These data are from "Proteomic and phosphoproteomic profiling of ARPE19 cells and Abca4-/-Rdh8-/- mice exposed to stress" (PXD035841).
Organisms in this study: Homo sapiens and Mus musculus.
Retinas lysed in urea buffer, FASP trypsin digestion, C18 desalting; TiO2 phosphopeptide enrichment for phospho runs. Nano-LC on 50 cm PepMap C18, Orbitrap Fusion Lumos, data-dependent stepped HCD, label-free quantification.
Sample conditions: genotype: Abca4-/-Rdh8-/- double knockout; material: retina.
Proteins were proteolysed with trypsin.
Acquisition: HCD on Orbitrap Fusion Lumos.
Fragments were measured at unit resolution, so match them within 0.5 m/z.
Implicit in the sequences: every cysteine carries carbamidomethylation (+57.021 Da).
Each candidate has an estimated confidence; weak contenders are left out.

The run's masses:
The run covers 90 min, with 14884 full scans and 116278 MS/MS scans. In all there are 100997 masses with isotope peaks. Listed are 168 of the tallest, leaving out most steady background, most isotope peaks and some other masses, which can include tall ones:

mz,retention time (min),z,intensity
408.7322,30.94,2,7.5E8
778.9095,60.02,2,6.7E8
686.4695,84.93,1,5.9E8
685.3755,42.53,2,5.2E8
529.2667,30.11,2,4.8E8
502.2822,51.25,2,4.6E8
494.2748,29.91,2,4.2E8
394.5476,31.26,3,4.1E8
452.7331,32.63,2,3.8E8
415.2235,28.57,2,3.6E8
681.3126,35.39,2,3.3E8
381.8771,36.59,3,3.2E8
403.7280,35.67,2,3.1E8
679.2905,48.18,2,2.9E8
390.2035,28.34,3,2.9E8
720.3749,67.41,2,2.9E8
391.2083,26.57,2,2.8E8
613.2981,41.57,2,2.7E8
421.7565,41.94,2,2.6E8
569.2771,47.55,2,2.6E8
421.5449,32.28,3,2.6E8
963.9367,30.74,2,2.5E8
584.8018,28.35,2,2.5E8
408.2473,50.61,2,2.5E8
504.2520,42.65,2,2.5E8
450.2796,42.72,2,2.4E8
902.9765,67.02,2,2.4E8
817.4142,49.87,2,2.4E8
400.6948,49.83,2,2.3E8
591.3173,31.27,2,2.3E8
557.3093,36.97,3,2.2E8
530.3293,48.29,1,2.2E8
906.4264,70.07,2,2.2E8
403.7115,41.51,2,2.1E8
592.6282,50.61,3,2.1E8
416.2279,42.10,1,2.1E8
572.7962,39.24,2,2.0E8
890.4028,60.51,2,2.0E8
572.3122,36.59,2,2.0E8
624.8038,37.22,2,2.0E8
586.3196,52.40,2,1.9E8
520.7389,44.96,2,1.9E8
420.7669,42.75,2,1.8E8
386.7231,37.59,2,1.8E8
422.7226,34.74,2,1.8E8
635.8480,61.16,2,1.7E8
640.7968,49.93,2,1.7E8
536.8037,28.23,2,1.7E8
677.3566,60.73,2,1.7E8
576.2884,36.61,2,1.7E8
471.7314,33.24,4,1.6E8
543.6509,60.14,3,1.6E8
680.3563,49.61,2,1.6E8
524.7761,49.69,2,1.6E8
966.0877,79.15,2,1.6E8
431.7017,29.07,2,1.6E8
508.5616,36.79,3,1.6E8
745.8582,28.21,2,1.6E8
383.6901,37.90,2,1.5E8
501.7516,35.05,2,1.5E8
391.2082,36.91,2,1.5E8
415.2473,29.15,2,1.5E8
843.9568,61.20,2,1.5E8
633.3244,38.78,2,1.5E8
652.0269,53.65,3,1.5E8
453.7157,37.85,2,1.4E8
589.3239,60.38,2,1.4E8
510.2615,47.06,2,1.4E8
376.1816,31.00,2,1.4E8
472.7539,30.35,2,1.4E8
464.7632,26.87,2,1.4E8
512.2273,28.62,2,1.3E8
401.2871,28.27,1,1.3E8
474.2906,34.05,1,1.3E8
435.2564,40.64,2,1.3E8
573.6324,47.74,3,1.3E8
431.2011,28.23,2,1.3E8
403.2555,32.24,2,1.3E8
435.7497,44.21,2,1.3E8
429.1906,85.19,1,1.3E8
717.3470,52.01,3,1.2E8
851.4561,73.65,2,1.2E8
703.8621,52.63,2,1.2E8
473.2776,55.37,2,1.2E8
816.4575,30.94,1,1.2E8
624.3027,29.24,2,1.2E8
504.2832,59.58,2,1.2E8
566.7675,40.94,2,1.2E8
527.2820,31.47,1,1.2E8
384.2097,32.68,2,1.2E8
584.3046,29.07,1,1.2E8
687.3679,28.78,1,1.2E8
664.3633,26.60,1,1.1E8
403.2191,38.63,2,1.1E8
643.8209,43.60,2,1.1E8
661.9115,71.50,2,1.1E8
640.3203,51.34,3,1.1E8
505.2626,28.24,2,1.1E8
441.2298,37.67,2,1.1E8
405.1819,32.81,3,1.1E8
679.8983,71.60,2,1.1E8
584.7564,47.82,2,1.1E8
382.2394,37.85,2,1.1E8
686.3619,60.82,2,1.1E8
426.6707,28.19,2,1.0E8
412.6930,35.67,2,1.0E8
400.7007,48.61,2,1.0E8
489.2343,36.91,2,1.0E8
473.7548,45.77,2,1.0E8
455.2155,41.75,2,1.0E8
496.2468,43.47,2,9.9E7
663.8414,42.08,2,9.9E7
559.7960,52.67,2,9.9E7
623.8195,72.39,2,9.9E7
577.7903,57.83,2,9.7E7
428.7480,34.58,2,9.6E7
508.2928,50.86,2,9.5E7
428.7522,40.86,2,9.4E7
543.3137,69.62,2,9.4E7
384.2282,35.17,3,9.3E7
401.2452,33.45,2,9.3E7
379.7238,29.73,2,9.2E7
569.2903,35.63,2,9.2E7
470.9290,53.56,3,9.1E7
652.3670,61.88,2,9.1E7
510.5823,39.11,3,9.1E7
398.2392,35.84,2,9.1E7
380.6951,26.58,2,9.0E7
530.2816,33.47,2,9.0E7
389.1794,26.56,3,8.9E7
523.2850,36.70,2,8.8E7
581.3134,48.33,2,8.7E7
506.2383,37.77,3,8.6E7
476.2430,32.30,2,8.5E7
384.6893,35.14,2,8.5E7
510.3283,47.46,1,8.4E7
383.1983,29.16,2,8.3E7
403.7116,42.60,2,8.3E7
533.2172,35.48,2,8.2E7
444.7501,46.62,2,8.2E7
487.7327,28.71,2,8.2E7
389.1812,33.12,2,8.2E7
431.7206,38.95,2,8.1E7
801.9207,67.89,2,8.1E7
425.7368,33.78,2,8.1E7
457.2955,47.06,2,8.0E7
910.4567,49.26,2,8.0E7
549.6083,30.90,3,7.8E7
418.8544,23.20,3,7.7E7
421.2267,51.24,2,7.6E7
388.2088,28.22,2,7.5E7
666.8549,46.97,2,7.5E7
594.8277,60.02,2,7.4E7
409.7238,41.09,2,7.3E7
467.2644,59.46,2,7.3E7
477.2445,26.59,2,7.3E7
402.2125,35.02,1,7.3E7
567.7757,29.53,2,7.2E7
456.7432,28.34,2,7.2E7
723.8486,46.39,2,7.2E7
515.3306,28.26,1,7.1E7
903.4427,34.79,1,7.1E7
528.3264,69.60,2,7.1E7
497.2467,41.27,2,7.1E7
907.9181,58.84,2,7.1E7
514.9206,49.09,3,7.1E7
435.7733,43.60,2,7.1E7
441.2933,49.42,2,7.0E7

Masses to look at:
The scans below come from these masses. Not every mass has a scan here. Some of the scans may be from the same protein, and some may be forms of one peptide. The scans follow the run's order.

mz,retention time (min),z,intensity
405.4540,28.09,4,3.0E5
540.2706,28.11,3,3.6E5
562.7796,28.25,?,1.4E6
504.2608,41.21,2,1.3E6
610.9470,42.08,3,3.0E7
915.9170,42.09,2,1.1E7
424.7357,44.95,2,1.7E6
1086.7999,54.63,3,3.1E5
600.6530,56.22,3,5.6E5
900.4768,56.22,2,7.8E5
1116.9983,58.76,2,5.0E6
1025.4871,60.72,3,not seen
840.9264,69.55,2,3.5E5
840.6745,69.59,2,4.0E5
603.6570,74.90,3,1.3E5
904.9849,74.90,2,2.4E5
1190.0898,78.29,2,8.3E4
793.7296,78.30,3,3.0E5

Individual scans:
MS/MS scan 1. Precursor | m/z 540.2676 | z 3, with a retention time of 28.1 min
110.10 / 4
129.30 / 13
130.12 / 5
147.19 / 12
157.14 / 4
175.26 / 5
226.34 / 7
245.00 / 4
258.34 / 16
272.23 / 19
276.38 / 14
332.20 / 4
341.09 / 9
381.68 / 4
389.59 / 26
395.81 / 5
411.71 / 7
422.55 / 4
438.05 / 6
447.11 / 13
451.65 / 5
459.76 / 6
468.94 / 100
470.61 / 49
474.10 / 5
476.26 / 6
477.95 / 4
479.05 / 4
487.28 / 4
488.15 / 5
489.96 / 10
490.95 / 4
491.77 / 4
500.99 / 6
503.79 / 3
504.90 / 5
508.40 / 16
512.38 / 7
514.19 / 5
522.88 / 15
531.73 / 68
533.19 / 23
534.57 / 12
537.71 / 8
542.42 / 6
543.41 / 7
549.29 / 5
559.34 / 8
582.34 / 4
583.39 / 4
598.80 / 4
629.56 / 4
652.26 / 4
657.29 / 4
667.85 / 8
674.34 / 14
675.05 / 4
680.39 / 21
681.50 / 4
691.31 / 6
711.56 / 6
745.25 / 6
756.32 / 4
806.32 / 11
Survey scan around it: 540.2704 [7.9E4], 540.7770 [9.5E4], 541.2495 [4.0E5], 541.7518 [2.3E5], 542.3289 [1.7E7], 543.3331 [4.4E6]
Assigned peaks: imm. H (110.10); a1 (129.30); y1 (175.26); y2 (272.23); b4^2+ (276.38); b5^2+ (341.09); b6^2+ (389.59); y9^2+ (470.61); b4-H2O (533.19); y5 (559.34); y12^2+ (667.85); y6 (674.34); b5 (680.39); b5 iso1 (681.50); y7 (745.25)
Proposed peptide: RKHEEPPADSAEPR (confidence 0.99)
From: Tubby-related protein 1 (Tulp1, Q9Z273)

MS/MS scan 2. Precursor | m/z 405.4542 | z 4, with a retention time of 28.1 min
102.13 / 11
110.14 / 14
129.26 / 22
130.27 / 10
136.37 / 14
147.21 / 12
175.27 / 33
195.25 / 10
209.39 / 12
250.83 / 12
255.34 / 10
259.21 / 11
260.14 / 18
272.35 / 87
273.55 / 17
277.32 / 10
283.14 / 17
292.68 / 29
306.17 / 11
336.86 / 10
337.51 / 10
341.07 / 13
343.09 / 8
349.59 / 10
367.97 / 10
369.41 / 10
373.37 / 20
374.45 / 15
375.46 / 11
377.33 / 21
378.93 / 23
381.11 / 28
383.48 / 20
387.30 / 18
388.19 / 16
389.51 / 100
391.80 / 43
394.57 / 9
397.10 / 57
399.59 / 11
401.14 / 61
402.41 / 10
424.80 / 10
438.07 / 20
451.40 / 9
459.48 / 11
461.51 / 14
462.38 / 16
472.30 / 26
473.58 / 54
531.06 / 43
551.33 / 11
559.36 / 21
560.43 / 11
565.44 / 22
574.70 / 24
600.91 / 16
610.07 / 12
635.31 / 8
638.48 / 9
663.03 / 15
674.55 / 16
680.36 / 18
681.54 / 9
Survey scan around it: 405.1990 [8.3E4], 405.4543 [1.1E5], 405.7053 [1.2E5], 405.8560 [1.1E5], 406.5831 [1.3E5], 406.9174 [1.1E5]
Same neutral mass as scan 1, in a different charge state and at about the same time. Shared peaks include scan 1's b5, b6^2+, y1, y2 and y5.
Assigned peaks: imm. H (110.14); a1 (129.26); y1 (175.27); y2 (272.35); y7^2+ (373.37); b6^2+ (389.51); b7^2+ (438.07); y4 (472.30); b8^2+ (473.58); b9^2+ (531.06); b4 (551.33); y5 (559.36); b11^2+ (610.07); b12^2+ or y6 (674.55); b5 (680.36); b5 iso1 (681.54)
Proposed peptide: RKHEEPPADSAEPR (confidence 0.99)
From: Tubby-related protein 1 (Tulp1, Q9Z273)

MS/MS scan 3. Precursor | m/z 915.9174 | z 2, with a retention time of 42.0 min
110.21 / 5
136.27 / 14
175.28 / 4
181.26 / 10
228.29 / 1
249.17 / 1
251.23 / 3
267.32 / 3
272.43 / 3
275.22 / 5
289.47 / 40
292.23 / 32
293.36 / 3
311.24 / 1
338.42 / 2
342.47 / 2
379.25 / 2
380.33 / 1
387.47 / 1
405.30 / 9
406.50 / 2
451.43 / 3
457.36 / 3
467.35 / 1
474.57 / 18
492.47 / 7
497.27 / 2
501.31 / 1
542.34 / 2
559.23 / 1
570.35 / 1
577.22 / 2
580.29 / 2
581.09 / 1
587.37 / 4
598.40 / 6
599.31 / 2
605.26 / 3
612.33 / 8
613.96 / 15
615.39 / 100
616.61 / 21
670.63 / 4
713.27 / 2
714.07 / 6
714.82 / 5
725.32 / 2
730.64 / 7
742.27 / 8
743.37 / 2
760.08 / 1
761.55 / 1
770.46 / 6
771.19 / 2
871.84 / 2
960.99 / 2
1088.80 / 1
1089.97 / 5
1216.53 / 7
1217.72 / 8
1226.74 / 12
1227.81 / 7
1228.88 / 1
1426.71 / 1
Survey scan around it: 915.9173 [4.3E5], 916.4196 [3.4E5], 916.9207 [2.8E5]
Assigned peaks: imm. H (110.21); y1 (175.28); b2-NH3 (275.22); y2 (289.47); b2 (292.23); b3 (405.30); b3 iso1 (406.50); b4-H2O (474.57); b4 (492.47); b5-H2O (587.37); y5-NH3 (598.40); y5-NH3 iso1 (599.31); y10^2+ (613.96); y5 (615.39); y11^2+ (670.63); y12^2+ (714.07); b6-NH3 (725.32); y6 (730.64); y13^2+ (770.46); b10 (1216.53); y10 (1226.74); y10 iso1 (1227.81)
Proposed peptide: YQLSIHETEDPNDNR (confidence 0.99)
From: Sodium/potassium-transporting ATPase subunit alpha-3 (Atp1a3, Q6PIC6)

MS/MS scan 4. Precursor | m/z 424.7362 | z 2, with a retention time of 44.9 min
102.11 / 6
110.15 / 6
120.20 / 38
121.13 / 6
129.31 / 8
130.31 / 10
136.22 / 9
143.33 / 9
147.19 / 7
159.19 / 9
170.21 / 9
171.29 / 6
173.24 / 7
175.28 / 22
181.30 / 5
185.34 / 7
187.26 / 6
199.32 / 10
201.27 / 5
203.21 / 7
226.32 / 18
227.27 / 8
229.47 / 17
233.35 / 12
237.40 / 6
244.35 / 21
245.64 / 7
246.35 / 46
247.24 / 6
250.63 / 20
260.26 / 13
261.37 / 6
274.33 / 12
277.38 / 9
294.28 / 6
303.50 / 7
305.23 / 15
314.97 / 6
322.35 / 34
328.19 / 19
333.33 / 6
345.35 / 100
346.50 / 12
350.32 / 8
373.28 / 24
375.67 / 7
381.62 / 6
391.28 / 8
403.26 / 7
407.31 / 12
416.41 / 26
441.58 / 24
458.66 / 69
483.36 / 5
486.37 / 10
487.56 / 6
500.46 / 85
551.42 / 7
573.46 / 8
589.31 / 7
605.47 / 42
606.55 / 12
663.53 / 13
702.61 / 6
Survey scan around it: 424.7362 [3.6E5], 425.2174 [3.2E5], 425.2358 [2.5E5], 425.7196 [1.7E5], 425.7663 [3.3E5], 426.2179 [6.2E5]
Assigned peaks: a1 (102.11); imm. F (120.20); y1 (175.28); b2-H2O (226.32); b2 (244.35); y2 (246.35); y3 (345.35); b3-H2O (373.28); b3 (391.28); y4 (458.66); b4-H2O (486.37); y5 (605.47); y5 iso1 (606.55); y6-NH3 (702.61)
Proposed peptide: ENFLVAR (confidence 0.80)
From: Tubby-related protein 1 (Tulp1, Q9Z273), if the peptide is right

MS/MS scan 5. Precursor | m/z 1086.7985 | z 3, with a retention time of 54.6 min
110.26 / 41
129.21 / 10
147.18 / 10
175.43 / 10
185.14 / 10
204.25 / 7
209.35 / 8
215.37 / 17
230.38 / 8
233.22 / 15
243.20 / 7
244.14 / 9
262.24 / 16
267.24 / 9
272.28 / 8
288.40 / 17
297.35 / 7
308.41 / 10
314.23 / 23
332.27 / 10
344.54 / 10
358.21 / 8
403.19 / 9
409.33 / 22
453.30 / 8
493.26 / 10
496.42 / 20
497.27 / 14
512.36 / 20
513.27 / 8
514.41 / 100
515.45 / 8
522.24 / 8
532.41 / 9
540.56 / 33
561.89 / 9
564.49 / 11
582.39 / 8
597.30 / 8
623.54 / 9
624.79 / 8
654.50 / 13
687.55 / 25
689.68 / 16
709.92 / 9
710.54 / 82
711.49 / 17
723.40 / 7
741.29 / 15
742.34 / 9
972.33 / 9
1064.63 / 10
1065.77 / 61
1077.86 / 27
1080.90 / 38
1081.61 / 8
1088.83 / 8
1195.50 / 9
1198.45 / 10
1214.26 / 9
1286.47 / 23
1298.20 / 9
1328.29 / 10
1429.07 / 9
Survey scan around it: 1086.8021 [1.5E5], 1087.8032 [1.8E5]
Assigned peaks: imm. H (110.26); y1-H2O (129.21); y1 (147.18); b2-H2O (215.37); b2 (233.22); y2 (262.24); b3-H2O (314.23); b3 (332.27); b6^2+ (344.54); b4 (403.19); y3 (409.33); y4 (496.42); a5 (512.36); b5-H2O (522.24); b5 (540.56); y5 (597.30); y6 (654.50); b6 (687.55); y7-H2O (723.40); y7 or y20-H2O^3+ (741.29); b18-H2O^2+ (1064.63); precursor-H2O^3+ (1080.90); b20^2+ (1195.50); y24^2+ (1429.07)
Proposed peptide: MTVAHM[Oxidation]WFDNQ[Deamidated]IHEADTTEDQSGTSFDK (confidence 0.40); else MTVAHM[Oxidation]WFDN[Deamidated]QIHEADTTEDQSGTSFDK (confidence 0.30); else MTVAHM[Oxidation]WFDNQIHEADTTEDQSGTSFDK via the M+1 peak (confidence 0.25)
From: Sodium/potassium-transporting ATPase subunit alpha-3 (Atp1a3, Q6PIC6)

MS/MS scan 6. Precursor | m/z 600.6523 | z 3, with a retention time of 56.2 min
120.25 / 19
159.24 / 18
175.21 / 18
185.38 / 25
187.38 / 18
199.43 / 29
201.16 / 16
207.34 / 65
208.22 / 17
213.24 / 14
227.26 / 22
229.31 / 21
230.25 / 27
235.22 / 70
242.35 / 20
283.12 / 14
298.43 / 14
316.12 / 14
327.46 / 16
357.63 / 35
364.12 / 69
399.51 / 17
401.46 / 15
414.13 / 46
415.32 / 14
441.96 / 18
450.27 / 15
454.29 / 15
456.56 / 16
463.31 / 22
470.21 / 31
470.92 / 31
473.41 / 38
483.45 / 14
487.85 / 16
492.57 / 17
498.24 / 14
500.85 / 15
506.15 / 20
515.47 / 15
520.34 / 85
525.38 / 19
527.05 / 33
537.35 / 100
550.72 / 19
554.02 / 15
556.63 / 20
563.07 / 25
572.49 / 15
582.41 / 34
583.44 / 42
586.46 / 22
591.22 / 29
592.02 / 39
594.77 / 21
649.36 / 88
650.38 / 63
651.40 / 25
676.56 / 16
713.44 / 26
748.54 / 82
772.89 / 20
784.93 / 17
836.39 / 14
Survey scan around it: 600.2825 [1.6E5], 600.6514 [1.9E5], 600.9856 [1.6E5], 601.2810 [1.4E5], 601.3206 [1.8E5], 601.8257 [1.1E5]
Assigned peaks: y1 (175.21); b7^2+ or b4 (414.13); y3 (463.31); b8^2+ (470.21); y8^2+ (487.85); y4 (520.34); b9^2+ (527.05); precursor-H2O^3+ (594.77); y5 (649.36); b6 (713.44); y6 (748.54)
Proposed peptide: TSPQQK[Carbamyl]LIIVEGCQR (confidence 0.85)
From: Sodium/potassium-transporting ATPase subunit alpha-3 (Atp1a3, Q6PIC6) (or a close relative)

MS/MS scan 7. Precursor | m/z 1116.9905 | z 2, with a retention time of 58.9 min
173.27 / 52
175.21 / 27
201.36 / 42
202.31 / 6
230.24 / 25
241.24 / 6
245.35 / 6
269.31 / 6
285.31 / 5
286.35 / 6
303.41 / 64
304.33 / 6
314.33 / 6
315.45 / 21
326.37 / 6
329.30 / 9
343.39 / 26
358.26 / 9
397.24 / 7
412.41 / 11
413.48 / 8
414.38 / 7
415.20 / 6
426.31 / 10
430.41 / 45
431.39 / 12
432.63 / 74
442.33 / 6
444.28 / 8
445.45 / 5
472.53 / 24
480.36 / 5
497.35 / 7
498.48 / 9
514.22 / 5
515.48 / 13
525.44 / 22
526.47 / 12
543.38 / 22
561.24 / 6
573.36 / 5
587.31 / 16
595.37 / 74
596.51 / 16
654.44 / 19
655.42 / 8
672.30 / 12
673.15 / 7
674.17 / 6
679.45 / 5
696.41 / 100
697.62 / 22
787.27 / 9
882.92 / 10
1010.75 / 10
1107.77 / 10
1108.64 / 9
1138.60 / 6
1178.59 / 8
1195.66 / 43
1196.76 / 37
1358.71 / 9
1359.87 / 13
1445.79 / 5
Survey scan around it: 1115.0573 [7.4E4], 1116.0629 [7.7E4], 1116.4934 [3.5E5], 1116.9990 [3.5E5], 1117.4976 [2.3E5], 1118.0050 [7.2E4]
Assigned peaks: a2 (173.27); y1 (175.21); b2 (201.36); y2-H2O (285.31); y2-NH3 (286.35); y2 (303.41); b3 (315.45); b4-H2O (412.41); b4 (430.41); b4 iso1 (431.39); y3 (432.63); a5 (515.48); b5-H2O (525.44); b5 (543.38); y4 (595.37); y4 iso1 (596.51); b6-H2O (654.44); b6 (672.30); y5-NH3 (679.45); y5 (696.41); b7 (787.27); y7 (1010.75); precursor-H2O^2+ (1107.77); y8 (1138.60); y9-NH3 (1178.59); y9 (1195.66); y9 iso1 (1196.76); y10 (1358.71); y11 (1445.79)
Proposed peptide: TVNDLEDSYGQQWTYEQR via the M+1 peak (confidence 0.70); else TVNDLEDSYGQ[Deamidated]QWTYEQR (confidence 0.10)
From: Sodium/potassium-transporting ATPase subunit alpha-3 (Atp1a3, Q6PIC6)

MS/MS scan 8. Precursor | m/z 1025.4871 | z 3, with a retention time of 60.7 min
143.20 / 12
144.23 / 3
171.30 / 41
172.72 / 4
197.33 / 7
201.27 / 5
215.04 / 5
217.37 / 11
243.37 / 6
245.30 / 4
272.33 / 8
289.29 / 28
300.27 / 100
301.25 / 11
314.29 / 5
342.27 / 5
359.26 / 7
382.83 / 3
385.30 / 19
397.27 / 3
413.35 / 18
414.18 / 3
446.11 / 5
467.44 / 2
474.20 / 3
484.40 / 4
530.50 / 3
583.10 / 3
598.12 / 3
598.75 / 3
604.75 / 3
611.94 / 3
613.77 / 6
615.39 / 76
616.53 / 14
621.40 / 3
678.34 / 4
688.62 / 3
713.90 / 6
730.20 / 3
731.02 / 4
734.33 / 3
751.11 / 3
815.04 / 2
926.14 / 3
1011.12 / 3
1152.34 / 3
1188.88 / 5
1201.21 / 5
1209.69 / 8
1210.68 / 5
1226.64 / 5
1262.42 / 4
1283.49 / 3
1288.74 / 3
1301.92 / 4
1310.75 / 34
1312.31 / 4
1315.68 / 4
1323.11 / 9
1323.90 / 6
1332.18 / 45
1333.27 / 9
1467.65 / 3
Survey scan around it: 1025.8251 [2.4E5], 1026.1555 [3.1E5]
Assigned peaks: a2 (143.20); b2 (171.30); y2 (289.29); b3 (300.27); a4 (385.30); b4 (413.35); b4 iso1 (414.18); y5 (615.39); y5 iso1 (616.53); y12^2+ (713.90); y10 (1226.64)
Proposed peptide: VAEIPFNSTNK[Carbamyl]YQLSIHETEDPNDNR (confidence 0.35)
From: Sodium/potassium-transporting ATPase subunit alpha-3 (Atp1a3, Q6PIC6), if the peptide is right

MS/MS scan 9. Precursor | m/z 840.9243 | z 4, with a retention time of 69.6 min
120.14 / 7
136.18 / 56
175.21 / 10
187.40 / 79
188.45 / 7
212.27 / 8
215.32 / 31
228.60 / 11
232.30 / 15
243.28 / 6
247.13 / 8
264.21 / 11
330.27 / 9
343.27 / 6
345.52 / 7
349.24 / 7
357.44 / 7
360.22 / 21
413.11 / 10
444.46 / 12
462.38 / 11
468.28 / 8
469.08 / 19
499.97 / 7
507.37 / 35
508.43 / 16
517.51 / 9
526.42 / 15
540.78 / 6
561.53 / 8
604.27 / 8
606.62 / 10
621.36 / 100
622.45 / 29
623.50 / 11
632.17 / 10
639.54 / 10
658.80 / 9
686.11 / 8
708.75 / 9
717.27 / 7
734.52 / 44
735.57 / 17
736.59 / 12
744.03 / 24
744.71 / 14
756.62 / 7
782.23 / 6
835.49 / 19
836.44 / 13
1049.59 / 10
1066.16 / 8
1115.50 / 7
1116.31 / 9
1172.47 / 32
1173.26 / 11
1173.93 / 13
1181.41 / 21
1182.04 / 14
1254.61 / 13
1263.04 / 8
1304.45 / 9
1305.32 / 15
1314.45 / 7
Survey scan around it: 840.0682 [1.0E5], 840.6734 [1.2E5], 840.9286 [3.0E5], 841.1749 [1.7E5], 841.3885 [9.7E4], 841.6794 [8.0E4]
Assigned peaks: imm. F (120.14); imm. Y (136.18); y1 (175.21); a2 (187.40); b2 (215.32); y2 (232.30); y3-NH3 (343.27); y3 (360.22); y8^2+ (499.97); y4 (507.37); y4 iso1 (508.43); b5-H2O (526.42); y5 (621.36); y5 iso1 (622.45); b6-H2O (639.54); y6 (734.52); y6 iso1 (735.57); y7 (835.49); y7 iso1 (836.44); y27^3+ (1049.59); b18^2+ (1066.16); b21^2+ (1182.04); b22^2+ (1263.04)
Proposed peptide: TLESLIELHNKPPIWN[Deamidated]EDSGSYTLNFQGR via the M+1 peak (confidence 0.35); else TLESLIELHNKPPIWNEDSGSYTLNFQGR via the M+2 peak (confidence 0.30); else TLESLIELHN[Deamidated]KPPIWNEDSGSYTLNFQGR via the M+1 peak (confidence 0.25)
Either deamidation, or the instrument picked a heavier isotope.
From: Tubby-related protein 1 (Tulp1, Q9Z273)

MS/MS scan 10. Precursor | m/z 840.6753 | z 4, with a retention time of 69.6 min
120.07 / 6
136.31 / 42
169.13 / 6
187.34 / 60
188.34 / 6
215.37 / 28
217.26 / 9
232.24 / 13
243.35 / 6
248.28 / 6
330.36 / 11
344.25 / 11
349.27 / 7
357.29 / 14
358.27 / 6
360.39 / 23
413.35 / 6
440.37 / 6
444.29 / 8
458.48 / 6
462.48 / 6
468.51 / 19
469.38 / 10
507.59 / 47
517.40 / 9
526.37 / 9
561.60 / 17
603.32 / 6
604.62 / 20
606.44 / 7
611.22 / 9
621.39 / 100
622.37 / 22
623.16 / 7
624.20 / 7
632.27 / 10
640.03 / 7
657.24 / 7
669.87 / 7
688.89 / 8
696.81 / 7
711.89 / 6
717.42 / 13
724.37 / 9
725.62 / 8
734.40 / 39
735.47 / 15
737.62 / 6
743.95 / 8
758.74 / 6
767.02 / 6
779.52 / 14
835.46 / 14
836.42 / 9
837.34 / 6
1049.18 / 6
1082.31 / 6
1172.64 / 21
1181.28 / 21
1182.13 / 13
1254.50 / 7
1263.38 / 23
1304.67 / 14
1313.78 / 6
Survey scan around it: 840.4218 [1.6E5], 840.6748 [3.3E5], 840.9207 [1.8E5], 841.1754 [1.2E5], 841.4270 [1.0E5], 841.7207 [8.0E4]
Assigned peaks: imm. F (120.07); imm. Y (136.31); a2 (187.34); y2 (232.24); b3 (344.25); y3 (360.39); b4-H2O (413.35); y4 (507.59); b5-H2O (526.37); y5-H2O (603.32); y5 (621.39); y5 iso1 (622.37); b11^2+ (640.03); y6-NH3 (717.42); y6 (734.40); y6 iso1 (735.47); y7 (835.46); y7 iso1 (836.42); y27^3+ (1049.18); b21^2+ (1181.28)
Proposed peptide: TLESLIELHNKPPIWNEDSGSYTLNFQGR via the M+1 peak (confidence 0.70); else TLESLIELHN[Deamidated]KPPIWNEDSGSYTLNFQGR (confidence 0.10); else TLESLIELHNKPPIWN[Deamidated]EDSGSYTLNFQGR (confidence 0.05)
From: Tubby-related protein 1 (Tulp1, Q9Z273)

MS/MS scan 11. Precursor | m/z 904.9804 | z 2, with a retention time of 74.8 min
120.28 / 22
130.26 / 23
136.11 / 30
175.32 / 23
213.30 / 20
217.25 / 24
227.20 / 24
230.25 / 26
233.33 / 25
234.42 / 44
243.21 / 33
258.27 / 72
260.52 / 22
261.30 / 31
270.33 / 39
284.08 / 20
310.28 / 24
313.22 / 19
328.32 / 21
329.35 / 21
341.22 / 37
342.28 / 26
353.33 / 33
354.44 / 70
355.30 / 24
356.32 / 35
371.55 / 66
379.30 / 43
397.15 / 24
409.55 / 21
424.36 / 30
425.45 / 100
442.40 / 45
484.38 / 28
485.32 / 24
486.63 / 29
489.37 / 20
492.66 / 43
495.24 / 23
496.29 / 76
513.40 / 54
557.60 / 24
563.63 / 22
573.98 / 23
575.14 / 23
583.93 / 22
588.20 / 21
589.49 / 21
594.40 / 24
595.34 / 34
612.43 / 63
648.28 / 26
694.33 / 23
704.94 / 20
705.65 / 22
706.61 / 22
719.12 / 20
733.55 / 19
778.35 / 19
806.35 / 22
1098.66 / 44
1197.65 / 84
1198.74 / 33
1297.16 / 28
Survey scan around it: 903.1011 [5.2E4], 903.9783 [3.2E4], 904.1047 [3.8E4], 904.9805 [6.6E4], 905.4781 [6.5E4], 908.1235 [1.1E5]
Assigned peaks: imm. F (120.28); imm. Y (136.11); y1 (175.32); a2 (230.25); b2 (258.27); b3-H2O (353.33); y3 (379.30); b4-H2O (424.36); b4 (442.40); b5-NH3 (496.29); b5 (513.40); b6-H2O (594.40); b6 (612.43); y6 (705.65); y9 (1098.66); y10 (1197.65); y10 iso1 (1198.74)
Proposed peptide: QELAAVVYETNVLGFR (confidence 0.99)
From: Tubby-related protein 1 (Tulp1, Q9Z273)

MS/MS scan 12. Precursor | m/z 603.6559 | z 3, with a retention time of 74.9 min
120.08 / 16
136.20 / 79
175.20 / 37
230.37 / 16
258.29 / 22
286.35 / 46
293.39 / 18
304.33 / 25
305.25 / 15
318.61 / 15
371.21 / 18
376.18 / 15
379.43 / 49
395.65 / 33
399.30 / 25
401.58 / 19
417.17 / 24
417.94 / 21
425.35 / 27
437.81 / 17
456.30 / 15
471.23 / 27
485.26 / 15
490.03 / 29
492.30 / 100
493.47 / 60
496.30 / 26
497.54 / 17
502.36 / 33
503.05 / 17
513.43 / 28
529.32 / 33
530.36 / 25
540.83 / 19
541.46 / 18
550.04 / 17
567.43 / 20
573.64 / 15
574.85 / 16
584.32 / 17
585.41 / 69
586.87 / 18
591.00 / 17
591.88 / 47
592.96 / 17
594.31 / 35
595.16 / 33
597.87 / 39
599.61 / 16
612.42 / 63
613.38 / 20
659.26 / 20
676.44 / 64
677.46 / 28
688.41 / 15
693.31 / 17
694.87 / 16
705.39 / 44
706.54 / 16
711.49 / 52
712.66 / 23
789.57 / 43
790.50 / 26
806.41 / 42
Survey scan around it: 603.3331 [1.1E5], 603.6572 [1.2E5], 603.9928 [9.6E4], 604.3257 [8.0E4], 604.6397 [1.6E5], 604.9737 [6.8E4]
Same neutral mass as scan 11, in a different charge state and at about the same time. Shared peaks include scan 11's b2, b5, b6, y1, y3 and y6.
Assigned peaks: imm. F (120.08); imm. Y (136.20); y1 (175.20); b2 (258.29); y2-H2O (304.33); b3 (371.21); y3 (379.43); b4-NH3 (425.35); b8^2+ (437.81); y4 (492.30); b5-NH3 (496.30); b9^2+ (502.36); b5 (513.43); y9^2+ (550.04); precursor-H2O^3+ (597.87); y10^2+ (599.61); b6 (612.42); b6 iso1 (613.38); y6-NH3 (688.41); y6 (705.39); y6 iso1 (706.54); b7 (711.49); b7 iso1 (712.66); y7 (806.41)
Proposed peptide: QELAAVVYETNVLGFR (confidence 0.99)
From: Tubby-related protein 1 (Tulp1, Q9Z273)

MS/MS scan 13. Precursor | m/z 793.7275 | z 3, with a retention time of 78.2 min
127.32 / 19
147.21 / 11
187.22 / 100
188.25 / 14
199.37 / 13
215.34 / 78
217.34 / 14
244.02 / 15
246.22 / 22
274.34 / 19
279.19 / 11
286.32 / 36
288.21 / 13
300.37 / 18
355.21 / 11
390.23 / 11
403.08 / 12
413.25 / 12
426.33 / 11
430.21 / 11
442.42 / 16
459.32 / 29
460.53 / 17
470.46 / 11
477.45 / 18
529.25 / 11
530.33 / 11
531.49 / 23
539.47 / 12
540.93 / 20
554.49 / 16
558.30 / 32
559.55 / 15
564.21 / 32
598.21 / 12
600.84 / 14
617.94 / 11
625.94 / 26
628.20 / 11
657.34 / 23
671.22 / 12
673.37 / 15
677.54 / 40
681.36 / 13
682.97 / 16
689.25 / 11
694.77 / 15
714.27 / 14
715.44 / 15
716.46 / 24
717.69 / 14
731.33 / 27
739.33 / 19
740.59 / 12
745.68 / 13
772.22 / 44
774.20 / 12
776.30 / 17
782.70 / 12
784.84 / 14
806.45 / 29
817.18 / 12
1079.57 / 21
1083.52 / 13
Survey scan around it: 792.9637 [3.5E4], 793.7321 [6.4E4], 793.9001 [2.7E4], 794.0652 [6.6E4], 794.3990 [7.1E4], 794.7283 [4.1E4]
Assigned peaks: y1 (147.21); a2 (187.22); b2 (215.34); y2 (246.22); b3 (286.32); y4 (390.23); y5-H2O (459.32); y5 (477.45); b6 (529.25); y6 (564.21); y11^2+ (625.94); y7 (677.54); y13^2+ (739.33); y8 (806.45); y10 (1079.57); y21^2+ (1083.52)
Proposed peptide: DVAGDASESALLK[Carbamyl]CIELSSGSVK (confidence 0.80)
From: Sodium/potassium-transporting ATPase subunit alpha-3 (Atp1a3, Q6PIC6), if the peptide is right

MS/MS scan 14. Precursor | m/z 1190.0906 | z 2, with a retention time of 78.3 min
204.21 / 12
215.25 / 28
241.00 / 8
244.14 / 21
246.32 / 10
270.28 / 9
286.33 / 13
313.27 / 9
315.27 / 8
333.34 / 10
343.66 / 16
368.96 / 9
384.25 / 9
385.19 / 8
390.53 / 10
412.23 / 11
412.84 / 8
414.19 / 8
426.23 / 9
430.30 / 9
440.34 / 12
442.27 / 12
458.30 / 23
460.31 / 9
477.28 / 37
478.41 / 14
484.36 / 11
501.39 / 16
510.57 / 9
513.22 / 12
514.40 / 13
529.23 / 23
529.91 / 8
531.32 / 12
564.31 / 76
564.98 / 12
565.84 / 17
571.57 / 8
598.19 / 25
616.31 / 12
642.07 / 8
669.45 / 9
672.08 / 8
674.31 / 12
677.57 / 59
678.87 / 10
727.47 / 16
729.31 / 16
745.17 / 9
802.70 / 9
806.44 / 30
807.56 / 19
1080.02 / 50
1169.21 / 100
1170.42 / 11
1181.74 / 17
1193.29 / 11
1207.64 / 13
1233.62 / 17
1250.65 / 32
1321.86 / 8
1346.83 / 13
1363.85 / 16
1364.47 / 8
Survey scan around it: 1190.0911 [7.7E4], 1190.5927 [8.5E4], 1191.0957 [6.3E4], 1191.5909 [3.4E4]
Assigned peaks: b2 (215.25); y2 (246.32); b3 (286.33); a4 or y3-H2O (315.27); y3 (333.34); y4 (390.53); a5 (430.30); b5-H2O (440.34); b5 (458.30); y5-NH3 (460.31); y5 (477.28); y5 iso1 (478.41); a6 (501.39); b6 (529.23); y6 (564.31); b7 (616.31); y7 (677.57); b8-H2O (727.47); b8 (745.17); y8 (806.44); y8 iso1 (807.56); y11 (1250.65); y12-NH3 (1346.83); y12 (1363.85)
Proposed peptide: DVAGDASESALLK[Carbamyl]CIELSSGSVK (confidence 0.90)
From: Sodium/potassium-transporting ATPase subunit alpha-3 (Atp1a3, Q6PIC6)

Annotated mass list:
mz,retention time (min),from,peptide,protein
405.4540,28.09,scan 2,RKHEEPPADSAEPR,Tulp1
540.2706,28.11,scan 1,RKHEEPPADSAEPR,Tulp1
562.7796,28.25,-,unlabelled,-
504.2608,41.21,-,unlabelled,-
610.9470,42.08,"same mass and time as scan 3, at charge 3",YQLSIHETEDPNDNR,Atp1a3
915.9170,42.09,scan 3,YQLSIHETEDPNDNR,Atp1a3
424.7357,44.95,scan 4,ENFLVAR (uncertain),"Tulp1, if the peptide is right"
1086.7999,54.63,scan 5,MTVAHM[Oxidation]WFDNQ[Deamidated]IHEADTTEDQSGTSFDK (modification uncertain),Atp1a3
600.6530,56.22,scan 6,TSPQQK[Carbamyl]LIIVEGCQR,Atp1a3 (or a close relative)
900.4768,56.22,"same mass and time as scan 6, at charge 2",TSPQQK[Carbamyl]LIIVEGCQR,Atp1a3 (or a close relative)
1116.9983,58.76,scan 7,TVNDLEDSYGQQWTYEQR via the M+1 peak (modification uncertain),Atp1a3
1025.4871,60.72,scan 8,VAEIPFNSTNK[Carbamyl]YQLSIHETEDPNDNR (only a guess),"Atp1a3, if the peptide is right"
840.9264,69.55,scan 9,TLESLIELHNKPPIWN[Deamidated]EDSGSYTLNFQGR via the M+1 peak (uncertain),Tulp1
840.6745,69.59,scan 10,TLESLIELHNKPPIWNEDSGSYTLNFQGR via the M+1 peak (modification uncertain),Tulp1
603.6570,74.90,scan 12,QELAAVVYETNVLGFR,Tulp1
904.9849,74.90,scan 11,QELAAVVYETNVLGFR,Tulp1
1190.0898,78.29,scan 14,DVAGDASESALLK[Carbamyl]CIELSSGSVK,Atp1a3
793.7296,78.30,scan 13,DVAGDASESALLK[Carbamyl]CIELSSGSVK (uncertain),"Atp1a3, if the peptide is right"

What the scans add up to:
- Scans 1, 2, 9, 10, 11 and 12: 3 peptides of Tubby-related protein 1 (Tulp1, Q9Z273). These scans cover residues 64-77, 402-417 and 455-483 of its 543 residues. Scan 4 may belong here too.
- Scans 3, 5, 6, 7 and 14: 5 peptides of Sodium/potassium-transporting ATPase subunit alpha-3 (Atp1a3, Q6PIC6). These scans cover residues 376-403, 436-458, 478-492, 683-697 and 884-901 of its 1013 residues. 1 of the peptides could also come from a close relative. Scans 8 and 13 may belong here too.